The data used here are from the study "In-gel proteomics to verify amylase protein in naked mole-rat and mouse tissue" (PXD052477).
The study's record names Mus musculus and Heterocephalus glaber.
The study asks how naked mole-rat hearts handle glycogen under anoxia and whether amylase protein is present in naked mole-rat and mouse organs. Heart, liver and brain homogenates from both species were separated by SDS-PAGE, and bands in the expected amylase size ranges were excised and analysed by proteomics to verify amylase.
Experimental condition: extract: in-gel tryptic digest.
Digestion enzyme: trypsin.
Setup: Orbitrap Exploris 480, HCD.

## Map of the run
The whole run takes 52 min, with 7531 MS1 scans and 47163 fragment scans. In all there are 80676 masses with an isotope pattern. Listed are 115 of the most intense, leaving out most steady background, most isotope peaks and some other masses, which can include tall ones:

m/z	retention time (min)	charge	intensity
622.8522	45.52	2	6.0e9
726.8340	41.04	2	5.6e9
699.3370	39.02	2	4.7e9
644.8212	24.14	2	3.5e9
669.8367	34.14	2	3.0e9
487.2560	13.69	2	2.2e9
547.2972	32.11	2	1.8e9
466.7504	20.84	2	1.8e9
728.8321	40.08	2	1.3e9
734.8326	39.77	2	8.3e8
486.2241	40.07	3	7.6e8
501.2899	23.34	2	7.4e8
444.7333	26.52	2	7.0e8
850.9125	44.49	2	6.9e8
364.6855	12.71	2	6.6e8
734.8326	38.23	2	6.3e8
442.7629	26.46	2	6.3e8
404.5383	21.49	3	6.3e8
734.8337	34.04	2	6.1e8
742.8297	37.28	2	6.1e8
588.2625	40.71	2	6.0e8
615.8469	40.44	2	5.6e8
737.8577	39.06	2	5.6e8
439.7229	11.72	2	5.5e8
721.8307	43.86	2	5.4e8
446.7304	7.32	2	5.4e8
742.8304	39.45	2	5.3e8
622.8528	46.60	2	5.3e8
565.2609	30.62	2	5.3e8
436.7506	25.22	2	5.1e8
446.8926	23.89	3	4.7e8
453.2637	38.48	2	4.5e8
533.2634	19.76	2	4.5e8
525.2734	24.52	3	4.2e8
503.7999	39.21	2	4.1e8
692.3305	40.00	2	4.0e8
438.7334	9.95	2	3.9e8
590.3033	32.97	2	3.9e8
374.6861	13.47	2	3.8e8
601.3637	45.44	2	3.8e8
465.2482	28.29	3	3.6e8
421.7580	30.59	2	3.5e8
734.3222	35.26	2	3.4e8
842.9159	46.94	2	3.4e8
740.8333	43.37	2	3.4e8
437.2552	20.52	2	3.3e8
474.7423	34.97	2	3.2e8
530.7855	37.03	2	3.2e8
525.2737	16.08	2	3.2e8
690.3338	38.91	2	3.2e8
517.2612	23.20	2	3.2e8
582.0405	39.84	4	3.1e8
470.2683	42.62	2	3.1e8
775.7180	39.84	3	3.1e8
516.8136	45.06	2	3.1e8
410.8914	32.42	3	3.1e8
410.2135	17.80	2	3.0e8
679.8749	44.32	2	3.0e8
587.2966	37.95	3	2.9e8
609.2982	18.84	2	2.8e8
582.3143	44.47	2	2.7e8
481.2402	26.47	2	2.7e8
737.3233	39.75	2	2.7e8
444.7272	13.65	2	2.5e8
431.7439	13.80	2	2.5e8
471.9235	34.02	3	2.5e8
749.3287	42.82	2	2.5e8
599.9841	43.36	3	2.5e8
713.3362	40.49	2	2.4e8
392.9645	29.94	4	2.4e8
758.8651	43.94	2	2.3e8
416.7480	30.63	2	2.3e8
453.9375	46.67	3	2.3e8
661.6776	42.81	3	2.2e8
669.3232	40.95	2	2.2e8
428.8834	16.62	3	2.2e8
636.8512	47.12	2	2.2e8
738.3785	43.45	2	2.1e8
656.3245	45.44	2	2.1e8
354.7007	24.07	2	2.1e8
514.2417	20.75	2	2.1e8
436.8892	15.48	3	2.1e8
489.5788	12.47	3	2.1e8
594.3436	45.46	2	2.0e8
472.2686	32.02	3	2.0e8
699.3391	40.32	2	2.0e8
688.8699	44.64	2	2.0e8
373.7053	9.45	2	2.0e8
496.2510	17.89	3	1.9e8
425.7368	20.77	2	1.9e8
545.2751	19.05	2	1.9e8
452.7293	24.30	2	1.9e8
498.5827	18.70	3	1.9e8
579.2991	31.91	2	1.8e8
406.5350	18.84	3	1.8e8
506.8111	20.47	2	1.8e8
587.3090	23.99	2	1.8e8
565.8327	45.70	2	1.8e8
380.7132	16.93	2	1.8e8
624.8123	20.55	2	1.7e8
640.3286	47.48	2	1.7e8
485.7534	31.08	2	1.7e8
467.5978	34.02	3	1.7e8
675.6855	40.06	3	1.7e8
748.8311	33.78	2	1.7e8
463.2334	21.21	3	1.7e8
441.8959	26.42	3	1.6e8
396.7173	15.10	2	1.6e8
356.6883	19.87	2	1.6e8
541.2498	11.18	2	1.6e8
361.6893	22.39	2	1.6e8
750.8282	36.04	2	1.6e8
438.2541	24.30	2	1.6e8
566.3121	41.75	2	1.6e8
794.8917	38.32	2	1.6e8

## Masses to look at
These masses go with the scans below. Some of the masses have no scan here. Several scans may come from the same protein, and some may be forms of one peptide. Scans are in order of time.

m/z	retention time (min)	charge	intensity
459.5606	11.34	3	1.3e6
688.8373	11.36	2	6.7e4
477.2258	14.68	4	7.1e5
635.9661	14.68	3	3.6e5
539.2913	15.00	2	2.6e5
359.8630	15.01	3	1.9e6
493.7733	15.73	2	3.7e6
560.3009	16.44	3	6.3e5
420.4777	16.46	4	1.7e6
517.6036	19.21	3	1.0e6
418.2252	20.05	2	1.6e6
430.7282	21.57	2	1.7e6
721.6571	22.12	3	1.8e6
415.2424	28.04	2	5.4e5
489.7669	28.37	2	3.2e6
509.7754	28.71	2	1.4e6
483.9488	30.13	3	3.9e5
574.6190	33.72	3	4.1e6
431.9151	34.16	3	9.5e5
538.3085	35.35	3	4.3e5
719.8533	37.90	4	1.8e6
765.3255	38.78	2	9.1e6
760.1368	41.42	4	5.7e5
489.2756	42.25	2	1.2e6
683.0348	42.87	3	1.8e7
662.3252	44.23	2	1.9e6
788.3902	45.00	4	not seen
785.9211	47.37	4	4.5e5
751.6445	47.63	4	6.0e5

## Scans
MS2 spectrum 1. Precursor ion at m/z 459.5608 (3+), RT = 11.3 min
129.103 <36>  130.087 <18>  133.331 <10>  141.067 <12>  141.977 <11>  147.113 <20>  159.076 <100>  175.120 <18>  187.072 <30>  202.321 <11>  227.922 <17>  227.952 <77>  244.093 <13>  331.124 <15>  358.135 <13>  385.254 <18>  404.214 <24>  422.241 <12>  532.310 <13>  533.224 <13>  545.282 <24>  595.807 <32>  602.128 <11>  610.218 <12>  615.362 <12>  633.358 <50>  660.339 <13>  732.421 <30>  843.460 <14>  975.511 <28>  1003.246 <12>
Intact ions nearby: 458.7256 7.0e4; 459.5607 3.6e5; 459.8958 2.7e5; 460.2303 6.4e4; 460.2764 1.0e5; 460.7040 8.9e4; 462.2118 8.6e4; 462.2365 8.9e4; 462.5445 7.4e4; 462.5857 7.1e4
Top candidate: DATNDQVTKDAAK
Reliability: 99%
Not ruled out: n/a
Source protein: Isocitrate dehydrogenase [NADP] (IDH1, G5B6E8, Heterocephalus glaber)
Peaks accounted for: 147.113: y1+ | 404.214: y4+ | 532.310: y5+ | 633.358: y6+ | 732.421: y7+ | 975.511: y9+ | 545.282: y10++ | 595.807: y11++ | 187.072: b2+ | 129.103: y1-H2O+ | 130.087: y1-NH3+ | 843.460: y8-NH3+ | 159.076: a2+ | 244.093: int DQ | 331.124: int TND | 358.135: int NDQ

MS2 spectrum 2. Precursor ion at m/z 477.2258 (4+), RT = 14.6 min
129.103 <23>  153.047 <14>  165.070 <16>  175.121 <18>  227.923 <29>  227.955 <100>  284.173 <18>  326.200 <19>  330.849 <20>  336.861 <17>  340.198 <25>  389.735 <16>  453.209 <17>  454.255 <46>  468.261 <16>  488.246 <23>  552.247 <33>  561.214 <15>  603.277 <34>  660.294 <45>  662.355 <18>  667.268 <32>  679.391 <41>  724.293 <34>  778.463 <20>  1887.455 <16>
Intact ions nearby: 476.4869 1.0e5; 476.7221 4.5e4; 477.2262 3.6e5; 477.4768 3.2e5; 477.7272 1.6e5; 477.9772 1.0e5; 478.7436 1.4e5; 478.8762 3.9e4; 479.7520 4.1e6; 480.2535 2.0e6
Top candidate: KIHGGSVVEM(ox)QGDEM(ox)TR
Reliability: 90%
Not ruled out: n/a
Source protein: Isocitrate dehydrogenase [NADP] (IDH1, G5B6E8, Heterocephalus glaber)
Peaks accounted for: 175.121: y1+ | 552.247: y4+ | 667.268: y5+ | 724.293: y6+ | 679.391: b7+ | 340.198: b7++ | 778.463: b8+ | 389.735: b8++ | 454.255: b9++ | 488.246: y4-CH4SO+ | 603.277: y5-CH4SO+ | 660.294: y6-CH4SO+ | 662.355: b7-NH3+

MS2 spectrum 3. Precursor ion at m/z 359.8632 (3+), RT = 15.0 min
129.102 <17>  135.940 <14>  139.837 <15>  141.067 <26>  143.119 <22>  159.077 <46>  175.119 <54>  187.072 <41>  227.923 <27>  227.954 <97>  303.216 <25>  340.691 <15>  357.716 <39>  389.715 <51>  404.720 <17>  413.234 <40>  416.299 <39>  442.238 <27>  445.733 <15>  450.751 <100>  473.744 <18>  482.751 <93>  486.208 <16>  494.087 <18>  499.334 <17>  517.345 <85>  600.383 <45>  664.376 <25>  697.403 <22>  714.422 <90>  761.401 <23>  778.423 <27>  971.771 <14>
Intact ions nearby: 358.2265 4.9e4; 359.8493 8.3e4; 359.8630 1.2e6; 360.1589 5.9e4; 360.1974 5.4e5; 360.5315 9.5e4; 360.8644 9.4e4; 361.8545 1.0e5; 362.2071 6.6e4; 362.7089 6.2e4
Top candidate: LGENM(ox)TLKR
Reliability: 99%
Not ruled out: n/a
Source protein: Elongation factor Ts, mitochondrial (TSFM, G5BEB3, Heterocephalus glaber)
Peaks accounted for: 175.119: y1+ | 303.216: y2+ | 416.299: y3+ | 517.345: y4+ | 664.376: y5+ | 778.423: y6+ | 389.715: y6++ | 482.751: y8++ | 499.334: y4-H2O+ | 600.383: y5-CH4SO+ | 714.422: y6-CH4SO+ | 761.401: y6-NH3+ | 357.716: y6-CH4SO++ | 450.751: y8-CH4SO++ | 473.744: y8-H2O++ | 143.119: a2+

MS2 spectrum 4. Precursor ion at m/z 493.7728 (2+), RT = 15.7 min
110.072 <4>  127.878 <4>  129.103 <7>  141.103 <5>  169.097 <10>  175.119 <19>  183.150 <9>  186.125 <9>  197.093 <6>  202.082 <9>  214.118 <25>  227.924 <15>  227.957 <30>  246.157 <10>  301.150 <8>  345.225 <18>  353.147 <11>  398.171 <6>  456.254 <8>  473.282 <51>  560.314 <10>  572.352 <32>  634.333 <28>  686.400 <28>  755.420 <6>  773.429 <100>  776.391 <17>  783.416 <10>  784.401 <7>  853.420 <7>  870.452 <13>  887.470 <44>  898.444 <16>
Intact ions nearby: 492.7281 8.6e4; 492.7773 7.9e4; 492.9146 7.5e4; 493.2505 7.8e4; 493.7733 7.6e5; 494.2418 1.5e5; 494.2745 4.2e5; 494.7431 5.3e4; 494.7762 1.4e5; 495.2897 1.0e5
Top candidate: VNSNVQVAR
Reliability: 99%
Not ruled out: n/a
Source protein: Neutrophil elastase (LOC101705441, G5C5X4, Heterocephalus glaber)
Peaks accounted for: 175.119: y1+ | 246.157: y2+ | 345.225: y3+ | 473.282: y4+ | 572.352: y5+ | 686.400: y6+ | 773.429: y7+ | 887.470: y8+ | 214.118: b2+ | 301.150: b3+ | 456.254: y4-NH3+ | 755.420: y7-H2O+ | 870.452: y8-NH3+ | 197.093: b2-NH3+ | 398.171: b4-NH3+ | 186.125: a2+ | 202.082: int NS

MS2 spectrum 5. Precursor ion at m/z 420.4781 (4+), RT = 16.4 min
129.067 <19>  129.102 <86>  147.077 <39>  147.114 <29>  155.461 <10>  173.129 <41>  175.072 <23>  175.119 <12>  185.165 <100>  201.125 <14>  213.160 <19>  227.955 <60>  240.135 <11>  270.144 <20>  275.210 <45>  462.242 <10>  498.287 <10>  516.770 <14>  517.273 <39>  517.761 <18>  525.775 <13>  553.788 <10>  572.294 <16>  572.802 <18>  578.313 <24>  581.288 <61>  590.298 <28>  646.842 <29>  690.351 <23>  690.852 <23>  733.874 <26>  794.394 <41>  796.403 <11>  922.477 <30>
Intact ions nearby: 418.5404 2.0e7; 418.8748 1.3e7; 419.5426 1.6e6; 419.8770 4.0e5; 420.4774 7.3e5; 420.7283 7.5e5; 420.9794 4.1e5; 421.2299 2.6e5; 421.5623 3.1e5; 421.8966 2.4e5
Top candidate: VISSIEQKTDTSDKK
Reliability: 99%
Not ruled out: n/a
Source protein: 14-3-3 protein theta (Ywhaq, P68254, Mus musculus)
Peaks accounted for: 147.114: y1+ | 275.210: y2+ | 578.313: y5+ | 794.394: y7+ | 922.477: y8+ | 525.775: y9++ | 590.298: y10++ | 646.842: y11++ | 690.351: y12++ | 733.874: y13++ | 213.160: b2+ | 129.102: y1-H2O+ | 516.770: y9-H2O++ | 581.288: y10-H2O++ | 185.165: a2+ | 147.077: int SS-CO | 173.129: int IS-CO | 175.072: int SS | 201.125: int IS | 690.852: y12++ isotope

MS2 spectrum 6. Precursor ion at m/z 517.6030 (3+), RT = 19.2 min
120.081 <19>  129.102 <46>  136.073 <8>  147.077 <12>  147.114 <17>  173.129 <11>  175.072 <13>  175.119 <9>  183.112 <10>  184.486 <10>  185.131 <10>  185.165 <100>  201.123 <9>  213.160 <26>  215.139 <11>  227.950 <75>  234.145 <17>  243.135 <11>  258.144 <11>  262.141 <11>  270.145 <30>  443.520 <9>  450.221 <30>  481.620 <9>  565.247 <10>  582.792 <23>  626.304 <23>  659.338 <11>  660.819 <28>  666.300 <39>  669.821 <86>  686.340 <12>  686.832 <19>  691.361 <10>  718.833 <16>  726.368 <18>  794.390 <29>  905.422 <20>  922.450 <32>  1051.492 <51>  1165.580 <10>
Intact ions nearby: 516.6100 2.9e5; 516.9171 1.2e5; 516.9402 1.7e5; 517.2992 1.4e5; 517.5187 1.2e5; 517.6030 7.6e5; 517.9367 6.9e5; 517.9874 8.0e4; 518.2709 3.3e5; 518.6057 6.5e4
Against scan 5, this peptide measures about 128.10 Da lighter. Shared peaks include scan 5's b2+ and y1+. Moved by the same mass, divided by the ion's charge: that scan's y5+ to 450.221 (y4+ here), y7+ to 666.300 (y6+ here), y8+ to 794.390 (y7+ here), y11++ to 582.792 (y10++ here), y12++ to 626.304 (y11++ here).
Top candidate: VISSIEQKTDTSDK
Reliability: 99%
Not ruled out: n/a
Source protein: 14-3-3 protein theta (Ywhaq, P68254, Mus musculus)
Peaks accounted for: 147.114: y1+ | 262.141: y2+ | 450.221: y4+ | 565.247: y5+ | 666.300: y6+ | 794.390: y7+ | 922.450: y8+ | 1051.492: y9+ | 582.792: y10++ | 626.304: y11++ | 669.821: y12++ | 726.368: y13++ | 213.160: b2+ | 129.102: y1-H2O+ | 905.422: y8-NH3+ | 660.819: y12-H2O++ | 185.165: a2+ | 147.077: int SS-CO | 173.129: int IS-CO | 175.072: int SS | 183.112: int IS-H2O | 201.123: int IS | 215.139: int IE-CO | 243.135: int IE

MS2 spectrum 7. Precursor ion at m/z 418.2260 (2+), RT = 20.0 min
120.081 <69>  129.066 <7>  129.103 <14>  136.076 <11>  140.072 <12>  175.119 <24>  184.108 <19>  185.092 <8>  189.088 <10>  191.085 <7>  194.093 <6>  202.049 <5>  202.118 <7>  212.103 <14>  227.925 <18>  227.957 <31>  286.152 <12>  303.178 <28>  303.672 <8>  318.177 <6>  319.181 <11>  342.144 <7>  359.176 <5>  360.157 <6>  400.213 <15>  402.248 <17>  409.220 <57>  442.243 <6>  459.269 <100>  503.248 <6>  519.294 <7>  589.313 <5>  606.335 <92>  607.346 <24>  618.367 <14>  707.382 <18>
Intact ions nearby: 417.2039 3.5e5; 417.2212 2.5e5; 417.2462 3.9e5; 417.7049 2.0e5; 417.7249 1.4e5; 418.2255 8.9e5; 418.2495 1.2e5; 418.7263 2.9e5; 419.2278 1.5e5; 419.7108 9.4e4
Top candidate: QTFGVQR
Reliability: 99%
Not ruled out: n/a
Source protein: Neutrophil elastase (LOC101705441, G5C5X4, Heterocephalus glaber)
Peaks accounted for: 175.119: y1+ | 303.178: y2+ | 402.248: y3+ | 459.269: y4+ | 606.335: y5+ | 303.672: y5++ | 707.382: y6+ | 286.152: y2-NH3+ | 442.243: y4-NH3+ | 589.313: y5-NH3+ | 212.103: b2-H2O+ | 359.176: b3-H2O+ | 360.157: b3-NH3+ | 202.118: a2+ | 409.220: precursor-H2O++ | 120.081: F immonium

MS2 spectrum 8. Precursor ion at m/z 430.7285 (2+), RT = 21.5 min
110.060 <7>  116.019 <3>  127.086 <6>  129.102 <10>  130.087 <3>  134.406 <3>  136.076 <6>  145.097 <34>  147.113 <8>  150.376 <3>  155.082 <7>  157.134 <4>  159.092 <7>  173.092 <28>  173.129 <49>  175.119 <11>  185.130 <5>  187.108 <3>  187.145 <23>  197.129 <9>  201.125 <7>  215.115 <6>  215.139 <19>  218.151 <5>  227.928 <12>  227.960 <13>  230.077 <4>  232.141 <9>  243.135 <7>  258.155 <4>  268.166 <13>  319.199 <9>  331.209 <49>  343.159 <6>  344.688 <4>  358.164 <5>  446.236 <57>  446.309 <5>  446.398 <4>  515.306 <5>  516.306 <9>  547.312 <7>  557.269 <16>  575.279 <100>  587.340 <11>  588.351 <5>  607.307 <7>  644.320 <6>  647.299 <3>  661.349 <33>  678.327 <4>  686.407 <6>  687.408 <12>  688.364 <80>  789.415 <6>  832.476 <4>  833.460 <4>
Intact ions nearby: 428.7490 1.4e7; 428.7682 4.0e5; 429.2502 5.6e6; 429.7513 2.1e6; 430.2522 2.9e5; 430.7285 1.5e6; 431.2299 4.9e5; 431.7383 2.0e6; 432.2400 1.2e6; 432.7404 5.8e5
Top candidate: ATLEDVGR
Reliability: 99%
Not ruled out: n/a
Source protein: Elongation factor Ts, mitochondrial (TSFM, G5BEB3, Heterocephalus glaber)
Peaks accounted for: 175.119: y1+ | 232.141: y2+ | 331.209: y3+ | 446.236: y4+ | 575.279: y5+ | 688.364: y6+ | 344.688: y6++ | 789.415: y7+ | 173.092: b2+ | 215.115: y2-NH3+ | 557.269: y5-H2O+ | 155.082: b2-H2O+ | 268.166: b3-H2O+ | 145.097: a2+ | 187.145: int TL-CO | 197.129: int TL-H2O | 215.139: int TL | 243.135: int LE | 358.164: int LED

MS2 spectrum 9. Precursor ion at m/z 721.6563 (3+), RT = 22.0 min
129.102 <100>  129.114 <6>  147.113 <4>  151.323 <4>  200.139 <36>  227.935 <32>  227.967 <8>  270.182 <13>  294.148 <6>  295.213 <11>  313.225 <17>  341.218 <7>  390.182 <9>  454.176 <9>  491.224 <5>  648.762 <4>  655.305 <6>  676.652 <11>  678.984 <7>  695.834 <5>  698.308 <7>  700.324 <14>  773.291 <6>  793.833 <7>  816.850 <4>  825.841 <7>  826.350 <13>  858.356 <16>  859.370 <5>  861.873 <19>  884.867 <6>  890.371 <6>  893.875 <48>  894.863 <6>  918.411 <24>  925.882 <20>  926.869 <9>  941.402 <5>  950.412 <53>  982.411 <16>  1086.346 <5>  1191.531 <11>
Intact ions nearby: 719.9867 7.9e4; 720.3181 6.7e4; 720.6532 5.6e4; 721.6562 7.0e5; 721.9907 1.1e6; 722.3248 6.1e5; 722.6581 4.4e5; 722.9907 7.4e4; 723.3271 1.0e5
Top candidate: AKLAEQAERYDDM(ox)ATC(cam)M(ox)K
Reliability: 90%
Not ruled out: n/a
Source protein: 14-3-3 protein theta (Ywhaq, P68254, Mus musculus)
Peaks accounted for: 147.113: y1+ | 294.148: y2+ | 454.176: y3+ | 773.291: y6+ | 825.841: y13++ | 925.882: y15++ | 982.411: y16++ | 200.139: b2+ | 313.225: b3+ | 695.834: b12++ | 129.102: y1-H2O+ | 390.182: y3-CH4SO+ | 793.833: y13-CH4SO++ | 893.875: y15-CH4SO++ | 950.412: y16-CH4SO++ | 295.213: b3-H2O+ | 700.324: precursor-CH4SO+++ | 129.114: R immonium

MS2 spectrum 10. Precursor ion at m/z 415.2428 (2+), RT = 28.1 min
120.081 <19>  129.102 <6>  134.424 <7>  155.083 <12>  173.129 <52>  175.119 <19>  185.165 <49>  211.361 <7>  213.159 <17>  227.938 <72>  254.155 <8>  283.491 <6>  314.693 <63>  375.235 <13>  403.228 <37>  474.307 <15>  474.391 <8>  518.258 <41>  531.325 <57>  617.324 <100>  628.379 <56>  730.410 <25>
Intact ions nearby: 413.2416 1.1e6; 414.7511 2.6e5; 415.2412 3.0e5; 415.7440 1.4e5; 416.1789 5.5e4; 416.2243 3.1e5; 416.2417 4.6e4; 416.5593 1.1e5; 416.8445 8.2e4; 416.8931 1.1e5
Top candidate: VLVDVER
Reliability: 95%
Not ruled out: n/a
Source protein: U1 small nuclear ribonucleoprotein 70 kDa (Snrnp70, Q62376, Mus musculus)
Peaks accounted for: 175.119: y1+ | 403.228: y3+ | 518.258: y4+ | 617.324: y5+ | 730.410: y6+ | 213.159: b2+ | 185.165: a2+

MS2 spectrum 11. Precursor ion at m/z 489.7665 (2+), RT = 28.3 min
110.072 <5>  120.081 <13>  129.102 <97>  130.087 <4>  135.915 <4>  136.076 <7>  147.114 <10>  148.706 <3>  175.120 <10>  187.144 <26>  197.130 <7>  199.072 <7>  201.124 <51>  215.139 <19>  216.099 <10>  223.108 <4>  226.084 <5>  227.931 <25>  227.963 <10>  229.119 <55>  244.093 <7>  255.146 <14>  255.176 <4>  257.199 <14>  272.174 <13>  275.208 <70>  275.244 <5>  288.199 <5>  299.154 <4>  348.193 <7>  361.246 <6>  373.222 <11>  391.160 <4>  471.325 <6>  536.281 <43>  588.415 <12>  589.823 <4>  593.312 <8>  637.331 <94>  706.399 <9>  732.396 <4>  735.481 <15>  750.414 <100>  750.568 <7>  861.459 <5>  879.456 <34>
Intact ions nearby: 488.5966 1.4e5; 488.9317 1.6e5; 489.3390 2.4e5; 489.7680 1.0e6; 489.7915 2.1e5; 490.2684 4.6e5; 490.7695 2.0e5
Top candidate: VEITYTPR
Reliability: 99%
Not ruled out: n/a
Source protein: Isocitrate dehydrogenase [NADP] (IDH1, G5B6E8, Heterocephalus glaber)
Peaks accounted for: 175.120: y1+ | 272.174: y2+ | 373.222: y3+ | 536.281: y4+ | 637.331: y5+ | 750.414: y6+ | 879.456: y7+ | 229.119: b2+ | 255.146: y2-NH3+ | 732.396: y6-H2O+ | 861.459: y7-H2O+ | 201.124: a2+ | 187.144: int IT-CO | 197.130: int IT-H2O | 215.139: int IT | 136.076: Y immonium

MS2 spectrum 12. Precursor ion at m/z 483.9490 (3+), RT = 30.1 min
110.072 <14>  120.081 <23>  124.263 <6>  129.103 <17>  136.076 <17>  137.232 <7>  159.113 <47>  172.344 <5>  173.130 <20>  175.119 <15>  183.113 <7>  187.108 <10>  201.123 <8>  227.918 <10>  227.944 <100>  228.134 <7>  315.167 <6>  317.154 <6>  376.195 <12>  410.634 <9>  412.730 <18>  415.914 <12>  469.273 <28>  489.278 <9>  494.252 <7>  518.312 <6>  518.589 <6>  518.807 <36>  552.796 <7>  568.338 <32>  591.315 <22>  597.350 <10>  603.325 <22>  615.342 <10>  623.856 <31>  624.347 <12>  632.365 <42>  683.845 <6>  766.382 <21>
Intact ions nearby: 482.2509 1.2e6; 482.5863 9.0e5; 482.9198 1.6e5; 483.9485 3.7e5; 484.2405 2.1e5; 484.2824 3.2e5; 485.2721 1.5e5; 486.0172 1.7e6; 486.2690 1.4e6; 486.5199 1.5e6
Top candidate: SVQVVLGAHDLRR
Reliability: 99%
Not ruled out: n/a
Source protein: Neutrophil elastase (LOC101705441, G5C5X4, Heterocephalus glaber)
Peaks accounted for: 175.119: y1+ | 412.730: y7++ | 469.273: y8++ | 518.807: y9++ | 568.338: y10++ | 632.365: y11++ | 187.108: b2+ | 315.167: b3+ | 623.856: y11-NH3++ | 159.113: a2+ | 228.134: int VQ | 110.072: H immonium

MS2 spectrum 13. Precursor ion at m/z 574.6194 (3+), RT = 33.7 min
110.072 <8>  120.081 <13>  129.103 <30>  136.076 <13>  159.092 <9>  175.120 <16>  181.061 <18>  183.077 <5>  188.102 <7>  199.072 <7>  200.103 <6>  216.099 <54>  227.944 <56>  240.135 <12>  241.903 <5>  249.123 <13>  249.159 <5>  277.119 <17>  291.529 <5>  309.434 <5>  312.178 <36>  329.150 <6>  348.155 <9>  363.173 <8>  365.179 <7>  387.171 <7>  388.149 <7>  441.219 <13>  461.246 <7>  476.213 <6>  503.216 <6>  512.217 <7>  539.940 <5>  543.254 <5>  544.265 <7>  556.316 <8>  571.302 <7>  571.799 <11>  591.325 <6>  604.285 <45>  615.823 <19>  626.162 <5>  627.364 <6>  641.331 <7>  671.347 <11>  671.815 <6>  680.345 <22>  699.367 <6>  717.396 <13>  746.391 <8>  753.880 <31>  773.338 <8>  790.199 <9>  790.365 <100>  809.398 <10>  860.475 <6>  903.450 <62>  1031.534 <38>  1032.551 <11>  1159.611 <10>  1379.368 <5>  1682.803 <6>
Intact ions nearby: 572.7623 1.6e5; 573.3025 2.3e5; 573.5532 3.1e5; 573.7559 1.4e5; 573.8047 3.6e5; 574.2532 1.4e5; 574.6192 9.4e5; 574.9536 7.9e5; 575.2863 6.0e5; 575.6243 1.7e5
Top candidate: SQFEAQKIWYEHR
Reliability: 99%
Not ruled out: n/a
Source protein: Isocitrate dehydrogenase [NADP] (IDH1, G5B6E8, Heterocephalus glaber)
Peaks accounted for: 175.120: y1+ | 312.178: y2+ | 441.219: y3+ | 604.285: y4+ | 790.365: y5+ | 903.450: y6+ | 1031.534: y7+ | 1159.611: y8+ | 615.823: y9++ | 680.345: y10++ | 753.880: y11++ | 216.099: b2+ | 773.338: y5-NH3+ | 387.171: y5-NH3++ | 571.302: y8-H2O++ | 571.799: y8-NH3++ | 671.347: y10-H2O++ | 809.398: y12-NH3++ | 199.072: b2-NH3+ | 188.102: a2+ | 200.103: int AQ | 249.123: int FE-CO | 277.119: int FE | 348.155: int FEA | 476.213: int QFEA | 110.072: H immonium | 120.081: F immonium | 136.076: Y immonium | 159.092: W immonium

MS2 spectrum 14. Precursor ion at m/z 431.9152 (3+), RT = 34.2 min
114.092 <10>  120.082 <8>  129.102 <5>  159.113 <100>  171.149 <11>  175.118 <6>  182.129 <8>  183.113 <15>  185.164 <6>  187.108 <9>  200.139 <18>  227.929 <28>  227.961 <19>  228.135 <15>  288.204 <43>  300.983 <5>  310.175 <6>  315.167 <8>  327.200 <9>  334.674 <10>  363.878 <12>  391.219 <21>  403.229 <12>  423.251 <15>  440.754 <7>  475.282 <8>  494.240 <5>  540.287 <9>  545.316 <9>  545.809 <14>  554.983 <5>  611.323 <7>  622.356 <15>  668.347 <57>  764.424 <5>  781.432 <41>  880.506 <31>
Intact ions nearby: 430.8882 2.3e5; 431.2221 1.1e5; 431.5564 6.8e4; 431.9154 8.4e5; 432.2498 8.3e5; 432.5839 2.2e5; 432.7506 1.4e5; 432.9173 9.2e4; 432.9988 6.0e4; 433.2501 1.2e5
Compared with scan 12, the neutral mass is about 156.10 Da lighter. Recurring here: scan 12's b2+, b3+ and y1+. Shifted by that mass, divided by the ion's charge: that scan's y7++ to 334.674 (y6++ here), y8++ to 391.219 (y7++ here), y9++ to 440.754 (y8++ here).
Top candidate: SVQVVLGAHDLR
Reliability: 99%
Not ruled out: n/a
Source protein: Neutrophil elastase (LOC101705441, G5C5X4, Heterocephalus glaber)
Peaks accounted for: 175.118: y1+ | 288.204: y2+ | 403.229: y3+ | 540.287: y4+ | 611.323: y5+ | 668.347: y6+ | 334.674: y6++ | 781.432: y7+ | 391.219: y7++ | 880.506: y8+ | 440.754: y8++ | 187.108: b2+ | 315.167: b3+ | 545.316: y10-H2O++ | 545.809: y10-NH3++ | 159.113: a2+ | 200.139: int VQ-CO | 228.135: int VQ

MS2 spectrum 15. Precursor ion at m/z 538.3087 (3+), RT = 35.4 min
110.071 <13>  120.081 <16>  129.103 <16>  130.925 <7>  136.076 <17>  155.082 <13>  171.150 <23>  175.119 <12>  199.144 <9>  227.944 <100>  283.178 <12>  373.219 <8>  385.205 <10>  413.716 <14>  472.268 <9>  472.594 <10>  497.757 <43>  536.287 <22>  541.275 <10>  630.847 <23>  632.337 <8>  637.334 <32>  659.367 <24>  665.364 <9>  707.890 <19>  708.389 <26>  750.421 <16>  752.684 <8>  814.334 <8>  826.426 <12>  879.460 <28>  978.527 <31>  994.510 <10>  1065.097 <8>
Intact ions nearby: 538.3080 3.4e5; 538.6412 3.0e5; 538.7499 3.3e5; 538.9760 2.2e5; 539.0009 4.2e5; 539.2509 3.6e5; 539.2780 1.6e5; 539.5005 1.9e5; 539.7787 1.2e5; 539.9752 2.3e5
Against scan 11, the neutral mass is about 634.39 Da heavier. Shared peaks include that scan's y1+, y3+, y4+, y5+, y6+ and y7+.
Top candidate: VVPGPGKVEITYTPR
Reliability: 99%
Not ruled out: n/a
Source protein: Isocitrate dehydrogenase [NADP] (IDH1, G5B6E8, Heterocephalus glaber)
Peaks accounted for: 175.119: y1+ | 373.219: y3+ | 536.287: y4+ | 637.334: y5+ | 750.421: y6+ | 879.460: y7+ | 978.527: y8+ | 630.847: y11++ | 659.367: y12++ | 707.890: y13++ | 199.144: b2+ | 171.150: a2+ | 155.082: int PG | 283.178: int PGK | 136.076: Y immonium | 708.389: y13++ isotope

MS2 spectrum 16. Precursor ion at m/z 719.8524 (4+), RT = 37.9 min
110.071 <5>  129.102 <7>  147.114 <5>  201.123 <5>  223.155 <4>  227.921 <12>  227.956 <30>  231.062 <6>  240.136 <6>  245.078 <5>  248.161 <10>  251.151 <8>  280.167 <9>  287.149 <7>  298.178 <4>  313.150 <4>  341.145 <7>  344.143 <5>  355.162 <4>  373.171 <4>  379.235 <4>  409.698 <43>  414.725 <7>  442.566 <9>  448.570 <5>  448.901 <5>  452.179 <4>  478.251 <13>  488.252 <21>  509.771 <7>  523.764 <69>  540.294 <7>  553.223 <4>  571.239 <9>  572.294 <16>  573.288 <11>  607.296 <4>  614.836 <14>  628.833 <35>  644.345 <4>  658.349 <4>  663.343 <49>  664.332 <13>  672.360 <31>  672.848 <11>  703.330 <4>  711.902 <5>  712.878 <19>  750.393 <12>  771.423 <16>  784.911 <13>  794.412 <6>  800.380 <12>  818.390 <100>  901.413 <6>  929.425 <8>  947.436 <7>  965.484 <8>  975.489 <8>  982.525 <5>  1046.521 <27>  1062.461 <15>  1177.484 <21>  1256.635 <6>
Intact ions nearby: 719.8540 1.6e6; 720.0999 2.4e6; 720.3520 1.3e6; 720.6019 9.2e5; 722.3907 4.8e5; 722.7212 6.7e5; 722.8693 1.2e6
Top candidate: HLGQHVVGM(ox)APLSVGSLDDEPGGETETK
Reliability: 99%
Not ruled out: n/a
Source protein: Elongation factor Ts, mitochondrial (TSFM, G5BEB3, Heterocephalus glaber)
Peaks accounted for: 147.114: y1+ | 248.161: y2+ | 478.251: y4+ | 607.296: y5+ | 818.390: y8+ | 409.698: y8++ | 947.436: y9+ | 1062.461: y10+ | 1177.484: y11+ | 251.151: b2+ | 573.288: b5+ | 287.149: b5++ | 672.360: b6+ | 771.423: b7+ | 414.725: b8++ | 975.489: b9+ | 488.252: b9++ | 1046.521: b10+ | 523.764: b10++ | 572.294: b11++ | 628.833: b12++ | 448.570: b13+++ | 750.393: b15++ | 965.484: b19++ | 800.380: b24+++ | 129.102: y1-H2O+ | 703.330: y7-H2O+ | 929.425: y9-H2O+ | 982.525: b10-CH4SO+ | 663.343: b13-H2O++ | 712.878: b14-H2O++ | 784.911: b16-H2O++ | 223.155: a2+ | 201.123: int LS | 231.062: int DD | 245.078: int DE | 280.167: int PLS-H2O | 298.178: int PLS | 341.145: int EPGG | 344.143: int LDD | 373.171: int GSLD | 571.239: int PGGETE | 110.071: H immonium | 448.901: b13+++ isotope

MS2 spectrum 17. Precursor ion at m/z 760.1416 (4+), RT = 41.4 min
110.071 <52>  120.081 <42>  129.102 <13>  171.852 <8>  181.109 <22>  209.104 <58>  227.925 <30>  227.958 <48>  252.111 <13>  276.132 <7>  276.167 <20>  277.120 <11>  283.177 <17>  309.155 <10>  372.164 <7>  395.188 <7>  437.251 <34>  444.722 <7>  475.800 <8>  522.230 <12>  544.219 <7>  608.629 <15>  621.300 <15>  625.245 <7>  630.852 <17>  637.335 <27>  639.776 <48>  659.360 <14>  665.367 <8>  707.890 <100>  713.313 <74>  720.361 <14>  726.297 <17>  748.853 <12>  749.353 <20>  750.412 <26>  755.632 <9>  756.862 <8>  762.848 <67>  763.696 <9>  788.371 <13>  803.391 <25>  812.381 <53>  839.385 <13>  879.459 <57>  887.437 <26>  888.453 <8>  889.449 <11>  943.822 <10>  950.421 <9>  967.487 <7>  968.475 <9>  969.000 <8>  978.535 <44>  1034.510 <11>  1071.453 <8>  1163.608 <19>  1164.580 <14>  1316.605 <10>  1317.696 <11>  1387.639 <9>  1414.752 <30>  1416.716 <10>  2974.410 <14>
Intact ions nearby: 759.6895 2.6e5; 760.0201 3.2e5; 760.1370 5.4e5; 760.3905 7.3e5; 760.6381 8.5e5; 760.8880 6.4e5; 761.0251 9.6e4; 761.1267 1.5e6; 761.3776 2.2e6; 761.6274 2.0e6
Relative to scan 15, this peptide measures about 1424.63 Da heavier. Recurring here: scan 15's y5+, y6+, y7+, y8+, y11++, y12++ and y13++.
Top candidate: HAYGDQYRATDFVVPGPGKVEITYTPR
Reliability: 90%
Not ruled out: n/a
Source protein: Isocitrate dehydrogenase [NADP] (IDH1, G5B6E8, Heterocephalus glaber)
Peaks accounted for: 637.335: y5+ | 750.412: y6+ | 879.459: y7+ | 978.535: y8+ | 630.852: y11++ | 1317.696: y12+ | 659.360: y12++ | 1414.752: y13+ | 707.890: y13++ | 889.449: y24+++ | 943.822: y25+++ | 967.487: y26+++ | 209.104: b2+ | 372.164: b3+ | 544.219: b5+ | 639.776: b11++ | 713.313: b12++ | 762.848: b13++ | 812.381: b14++ | 720.361: b20+++ | 803.391: b14-H2O++ | 181.109: a2+ | 755.632: precursor-H2O++++ | 283.177: int PGK | 309.155: int PGPG | 437.251: int PGPGK | 110.071: H immonium | 120.081: F immonium
Looks chimeric with: IRENM(ox)QVFEFQLTSEDM(ox)K (3+), giving 726.297: y6+ | 788.371: b6+ | 839.385: y7+ | 887.437: b7+ | 1034.510: b8+

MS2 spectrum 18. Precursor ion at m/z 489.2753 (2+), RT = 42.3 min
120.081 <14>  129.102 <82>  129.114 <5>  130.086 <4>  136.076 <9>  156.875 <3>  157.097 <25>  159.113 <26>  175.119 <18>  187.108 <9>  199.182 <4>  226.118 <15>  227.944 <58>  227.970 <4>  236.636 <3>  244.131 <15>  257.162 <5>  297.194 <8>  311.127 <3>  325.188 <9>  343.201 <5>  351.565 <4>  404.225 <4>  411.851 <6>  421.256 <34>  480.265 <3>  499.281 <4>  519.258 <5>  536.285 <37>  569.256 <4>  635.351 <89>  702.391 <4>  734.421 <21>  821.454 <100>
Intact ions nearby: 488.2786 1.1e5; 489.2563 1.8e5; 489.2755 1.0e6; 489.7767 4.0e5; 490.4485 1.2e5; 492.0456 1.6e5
Top candidate: GVSVVDFVR
Reliability: 99%
Not ruled out: n/a
Source protein: Elongation factor Ts, mitochondrial (TSFM, G5BEB3, Heterocephalus glaber)
Peaks accounted for: 175.119: y1+ | 421.256: y3+ | 536.285: y4+ | 635.351: y5+ | 734.421: y6+ | 821.454: y7+ | 157.097: b2+ | 244.131: b3+ | 343.201: b4+ | 257.162: y2-NH3+ | 404.225: y3-NH3+ | 519.258: y4-NH3+ | 226.118: b3-H2O+ | 325.188: b4-H2O+ | 129.102: a2+ | 480.265: precursor-H2O++ | 159.113: int VS-CO | 187.108: int VS | 120.081: F immonium | 129.114: R immonium

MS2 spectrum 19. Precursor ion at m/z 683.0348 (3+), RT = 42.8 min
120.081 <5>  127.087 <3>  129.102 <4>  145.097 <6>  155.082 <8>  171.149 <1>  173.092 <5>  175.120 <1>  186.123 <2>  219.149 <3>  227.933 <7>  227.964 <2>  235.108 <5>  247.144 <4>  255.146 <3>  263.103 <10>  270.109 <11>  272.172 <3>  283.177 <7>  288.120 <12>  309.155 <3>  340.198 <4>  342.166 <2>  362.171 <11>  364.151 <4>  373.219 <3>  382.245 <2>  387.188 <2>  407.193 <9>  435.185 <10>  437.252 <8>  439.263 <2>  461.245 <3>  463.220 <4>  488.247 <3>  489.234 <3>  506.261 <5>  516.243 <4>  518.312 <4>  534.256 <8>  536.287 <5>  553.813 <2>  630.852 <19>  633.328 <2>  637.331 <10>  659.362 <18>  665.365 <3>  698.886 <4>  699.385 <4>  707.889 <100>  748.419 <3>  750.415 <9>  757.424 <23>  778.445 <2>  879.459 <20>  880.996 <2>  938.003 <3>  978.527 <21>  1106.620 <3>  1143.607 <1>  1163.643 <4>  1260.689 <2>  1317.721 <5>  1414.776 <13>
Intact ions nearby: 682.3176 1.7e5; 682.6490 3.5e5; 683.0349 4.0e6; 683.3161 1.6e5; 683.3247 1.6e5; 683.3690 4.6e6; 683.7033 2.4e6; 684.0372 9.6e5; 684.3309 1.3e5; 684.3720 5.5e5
Compared with scan 15, the neutral mass is about 434.18 Da heavier. The peaks in common include that scan's y4+, y5+, y6+, y7+, y8+, y11++, y12++ and y13++. Shifted by that mass: scan 15's b2+ to 633.328 (b6+ here).
Top candidate: ATDFVVPGPGKVEITYTPR
Reliability: 99%
Not ruled out: n/a
Source protein: Isocitrate dehydrogenase [NADP] (IDH1, G5B6E8, Heterocephalus glaber)
Peaks accounted for: 175.120: y1+ | 272.172: y2+ | 373.219: y3+ | 536.287: y4+ | 637.331: y5+ | 750.415: y6+ | 879.459: y7+ | 978.527: y8+ | 1106.620: y9+ | 553.813: y9++ | 1163.643: y10+ | 1260.689: y11+ | 630.852: y11++ | 1317.721: y12+ | 659.362: y12++ | 1414.776: y13+ | 707.889: y13++ | 757.424: y14++ | 938.003: y17++ | 173.092: b2+ | 288.120: b3+ | 435.185: b4+ | 534.256: b5+ | 633.328: b6+ | 255.146: y2-NH3+ | 698.886: y13-H2O++ | 748.419: y14-H2O++ | 155.082: b2-H2O+ | 270.109: b3-H2O+ | 516.243: b5-H2O+ | 145.097: a2+ | 407.193: a4+ | 506.261: a5+ | 186.123: int GK | 219.149: int FV-CO | 235.108: int DF-CO | 247.144: int FV | 263.103: int DF | 283.177: int PGK | 309.155: int PGPG | 340.198: int GPGK | 362.171: int DFV | 364.151: int TDF | 382.245: int PGKV | 437.252: int PGPGK | 463.220: int TDFV | 120.081: F immonium | 699.385: y13-H2O++ isotope

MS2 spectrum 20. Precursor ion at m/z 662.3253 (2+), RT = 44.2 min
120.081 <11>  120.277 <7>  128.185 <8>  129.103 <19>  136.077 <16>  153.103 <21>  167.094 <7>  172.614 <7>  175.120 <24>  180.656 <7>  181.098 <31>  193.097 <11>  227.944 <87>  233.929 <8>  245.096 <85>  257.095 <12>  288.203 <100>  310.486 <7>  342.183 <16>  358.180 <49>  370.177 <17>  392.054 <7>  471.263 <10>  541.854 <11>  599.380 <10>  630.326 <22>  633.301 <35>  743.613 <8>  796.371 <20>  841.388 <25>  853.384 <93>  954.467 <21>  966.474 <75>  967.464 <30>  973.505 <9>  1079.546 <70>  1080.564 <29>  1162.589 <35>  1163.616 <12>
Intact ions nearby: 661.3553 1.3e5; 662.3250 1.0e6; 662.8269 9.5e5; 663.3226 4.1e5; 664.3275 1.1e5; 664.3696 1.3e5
Top candidate: unknown

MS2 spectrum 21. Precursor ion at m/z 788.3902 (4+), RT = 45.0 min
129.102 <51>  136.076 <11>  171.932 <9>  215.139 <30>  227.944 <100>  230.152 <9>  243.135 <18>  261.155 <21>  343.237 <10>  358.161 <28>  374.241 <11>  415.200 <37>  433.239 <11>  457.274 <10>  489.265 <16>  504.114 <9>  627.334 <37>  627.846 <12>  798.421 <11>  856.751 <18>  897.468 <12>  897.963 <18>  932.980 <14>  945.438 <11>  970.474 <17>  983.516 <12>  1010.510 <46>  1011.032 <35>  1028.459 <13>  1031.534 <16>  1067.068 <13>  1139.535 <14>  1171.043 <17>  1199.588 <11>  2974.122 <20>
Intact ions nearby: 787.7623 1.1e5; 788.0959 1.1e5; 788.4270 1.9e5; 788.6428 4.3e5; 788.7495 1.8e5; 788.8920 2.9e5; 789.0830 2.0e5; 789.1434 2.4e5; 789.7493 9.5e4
Top candidate: unassigned

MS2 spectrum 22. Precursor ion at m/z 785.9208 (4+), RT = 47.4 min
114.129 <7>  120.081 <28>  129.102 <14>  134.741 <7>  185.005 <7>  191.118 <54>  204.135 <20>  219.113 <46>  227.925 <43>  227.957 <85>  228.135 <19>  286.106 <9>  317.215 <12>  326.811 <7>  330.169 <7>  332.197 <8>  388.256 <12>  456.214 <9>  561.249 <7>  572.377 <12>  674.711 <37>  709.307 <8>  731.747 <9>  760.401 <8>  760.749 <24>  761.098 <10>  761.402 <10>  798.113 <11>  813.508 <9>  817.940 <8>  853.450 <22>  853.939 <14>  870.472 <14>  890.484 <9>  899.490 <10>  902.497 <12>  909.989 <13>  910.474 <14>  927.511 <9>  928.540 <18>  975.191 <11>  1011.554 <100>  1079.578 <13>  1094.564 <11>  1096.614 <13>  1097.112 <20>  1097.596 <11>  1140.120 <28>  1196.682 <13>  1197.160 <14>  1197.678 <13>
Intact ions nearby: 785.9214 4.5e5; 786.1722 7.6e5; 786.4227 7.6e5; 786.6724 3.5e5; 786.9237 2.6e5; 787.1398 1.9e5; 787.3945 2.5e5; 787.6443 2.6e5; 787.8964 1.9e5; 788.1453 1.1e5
Top candidate: AFLNSSELSGLPAGPDRDGSLKDQLALAIGK
Reliability: 90%
Not ruled out: n/a
Source protein: Elongation factor Ts, mitochondrial (TSFM, G5BEB3, Heterocephalus glaber)
Peaks accounted for: 204.135: y2+ | 317.215: y3+ | 388.256: y4+ | 572.377: y6+ | 928.540: y9+ | 927.511: y18++ | 1011.554: y20++ | 674.711: y20+++ | 1096.614: y22++ | 1140.120: y23++ | 798.113: y24+++ | 219.113: b2+ | 332.197: b3+ | 129.102: y1-H2O+ | 890.484: y17-NH3++ | 191.118: a2+ | 228.135: int LN | 330.169: int SEL | 120.081: F immonium | 1097.112: y22++ isotope

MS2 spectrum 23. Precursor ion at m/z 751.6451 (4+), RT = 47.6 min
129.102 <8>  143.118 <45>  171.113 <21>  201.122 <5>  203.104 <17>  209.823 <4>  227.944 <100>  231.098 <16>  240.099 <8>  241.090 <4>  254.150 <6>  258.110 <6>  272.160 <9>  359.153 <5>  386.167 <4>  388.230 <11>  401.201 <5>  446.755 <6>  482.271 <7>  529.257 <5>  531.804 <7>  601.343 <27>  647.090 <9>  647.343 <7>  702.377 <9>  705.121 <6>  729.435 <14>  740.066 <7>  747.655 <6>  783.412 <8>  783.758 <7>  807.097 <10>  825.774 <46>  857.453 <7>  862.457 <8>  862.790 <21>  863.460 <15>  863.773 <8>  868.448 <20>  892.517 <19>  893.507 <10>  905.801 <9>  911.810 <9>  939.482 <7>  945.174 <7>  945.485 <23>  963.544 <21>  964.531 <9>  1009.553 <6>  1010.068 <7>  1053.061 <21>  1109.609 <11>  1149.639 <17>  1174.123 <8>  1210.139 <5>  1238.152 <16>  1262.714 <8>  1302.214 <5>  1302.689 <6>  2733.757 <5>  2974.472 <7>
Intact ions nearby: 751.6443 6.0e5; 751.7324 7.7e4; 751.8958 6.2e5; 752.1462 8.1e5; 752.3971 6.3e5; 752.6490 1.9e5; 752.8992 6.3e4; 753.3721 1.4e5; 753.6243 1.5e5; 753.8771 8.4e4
Top candidate: AVTEQGAELSNEERNLLSVAYKNVVGGR
Reliability: 99%
Not ruled out: n/a
Source protein: 14-3-3 protein theta (Ywhaq, P68254, Mus musculus)
Peaks accounted for: 388.230: y4+ | 601.343: y6+ | 729.435: y7+ | 892.517: y8+ | 446.755: y8++ | 963.544: y9+ | 482.271: y9++ | 531.804: y10++ | 1149.639: y11+ | 1262.714: y12+ | 1009.553: y18++ | 1053.061: y19++ | 702.377: y19+++ | 1109.609: y20++ | 740.066: y20+++ | 1174.123: y21++ | 1238.152: y23++ | 825.774: y23+++ | 868.448: y24+++ | 171.113: b2+ | 272.160: b3+ | 401.201: b4+ | 529.257: b5+ | 905.801: b25+++ | 254.150: b3-H2O+ | 143.118: a2+ | 201.122: int VT | 203.104: int TE-CO | 231.098: int TE | 240.099: int EQ-H2O | 258.110: int EQ | 386.167: int EQGA

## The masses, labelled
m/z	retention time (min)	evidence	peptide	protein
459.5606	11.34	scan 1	DATNDQVTKDAAK	IDH1
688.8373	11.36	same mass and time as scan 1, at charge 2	DATNDQVTKDAAK	IDH1
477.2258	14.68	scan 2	KIHGGSVVEM(ox)QGDEM(ox)TR	IDH1
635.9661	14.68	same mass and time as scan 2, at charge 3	KIHGGSVVEM(ox)QGDEM(ox)TR	IDH1
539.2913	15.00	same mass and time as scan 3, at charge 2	LGENM(ox)TLKR	TSFM
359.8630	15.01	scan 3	LGENM(ox)TLKR	TSFM
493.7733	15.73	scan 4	VNSNVQVAR	Neutrophil elastase (G5C5X4)
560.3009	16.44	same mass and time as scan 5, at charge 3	VISSIEQKTDTSDKK	Ywhaq
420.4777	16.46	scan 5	VISSIEQKTDTSDKK	Ywhaq
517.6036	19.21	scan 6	VISSIEQKTDTSDK	Ywhaq
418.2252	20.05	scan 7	QTFGVQR	Neutrophil elastase (G5C5X4)
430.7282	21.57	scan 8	ATLEDVGR	TSFM
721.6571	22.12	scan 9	AKLAEQAERYDDM(ox)ATC(cam)M(ox)K	Ywhaq
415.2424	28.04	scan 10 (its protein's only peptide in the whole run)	VLVDVER	Snrnp70 (rests on one peptide)
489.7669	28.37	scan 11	VEITYTPR	IDH1
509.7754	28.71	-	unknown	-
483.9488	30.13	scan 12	SVQVVLGAHDLRR	Neutrophil elastase (G5C5X4)
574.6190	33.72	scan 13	SQFEAQKIWYEHR	IDH1
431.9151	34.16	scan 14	SVQVVLGAHDLR	Neutrophil elastase (G5C5X4)
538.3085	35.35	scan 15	VVPGPGKVEITYTPR	IDH1
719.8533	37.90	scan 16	HLGQHVVGM(ox)APLSVGSLDDEPGGETETK	TSFM
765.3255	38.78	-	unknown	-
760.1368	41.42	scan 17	HAYGDQYRATDFVVPGPGKVEITYTPR	IDH1
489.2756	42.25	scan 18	GVSVVDFVR	TSFM
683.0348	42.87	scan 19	ATDFVVPGPGKVEITYTPR	IDH1
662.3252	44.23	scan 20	unknown	-
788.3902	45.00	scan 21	unknown	-
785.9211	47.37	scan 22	AFLNSSELSGLPAGPDRDGSLKDQLALAIGK	TSFM
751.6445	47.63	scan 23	AVTEQGAELSNEERNLLSVAYKNVVGGR	Ywhaq

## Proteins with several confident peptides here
- Scans 1, 2, 11, 13, 15, 17 and 19: 7 peptides of Isocitrate dehydrogenase [NADP] (IDH1, G5B6E8, Heterocephalus glaber). These scans cover residues 4-20, 50-62, 133-159 and 237-249 of its 414 residues.
- Scans 3, 8, 16, 18 and 22: 5 peptides of Elongation factor Ts, mitochondrial (TSFM, G5BEB3, Heterocephalus glaber). These scans cover residues 162-201, 247-282 and 304-312 of its 325 residues.
- Scans 4, 7, 12 and 14: 4 peptides of Neutrophil elastase (LOC101705441, G5C5X4, Heterocephalus glaber). These scans cover residues 79-91, 97-103 and 129-137 of its 266 residues.
- Scans 5, 6, 9 and 23: 4 peptides of 14-3-3 protein theta (Ywhaq, P68254, Mus musculus). These scans cover residues 10-55 and 61-75 of its 245 residues.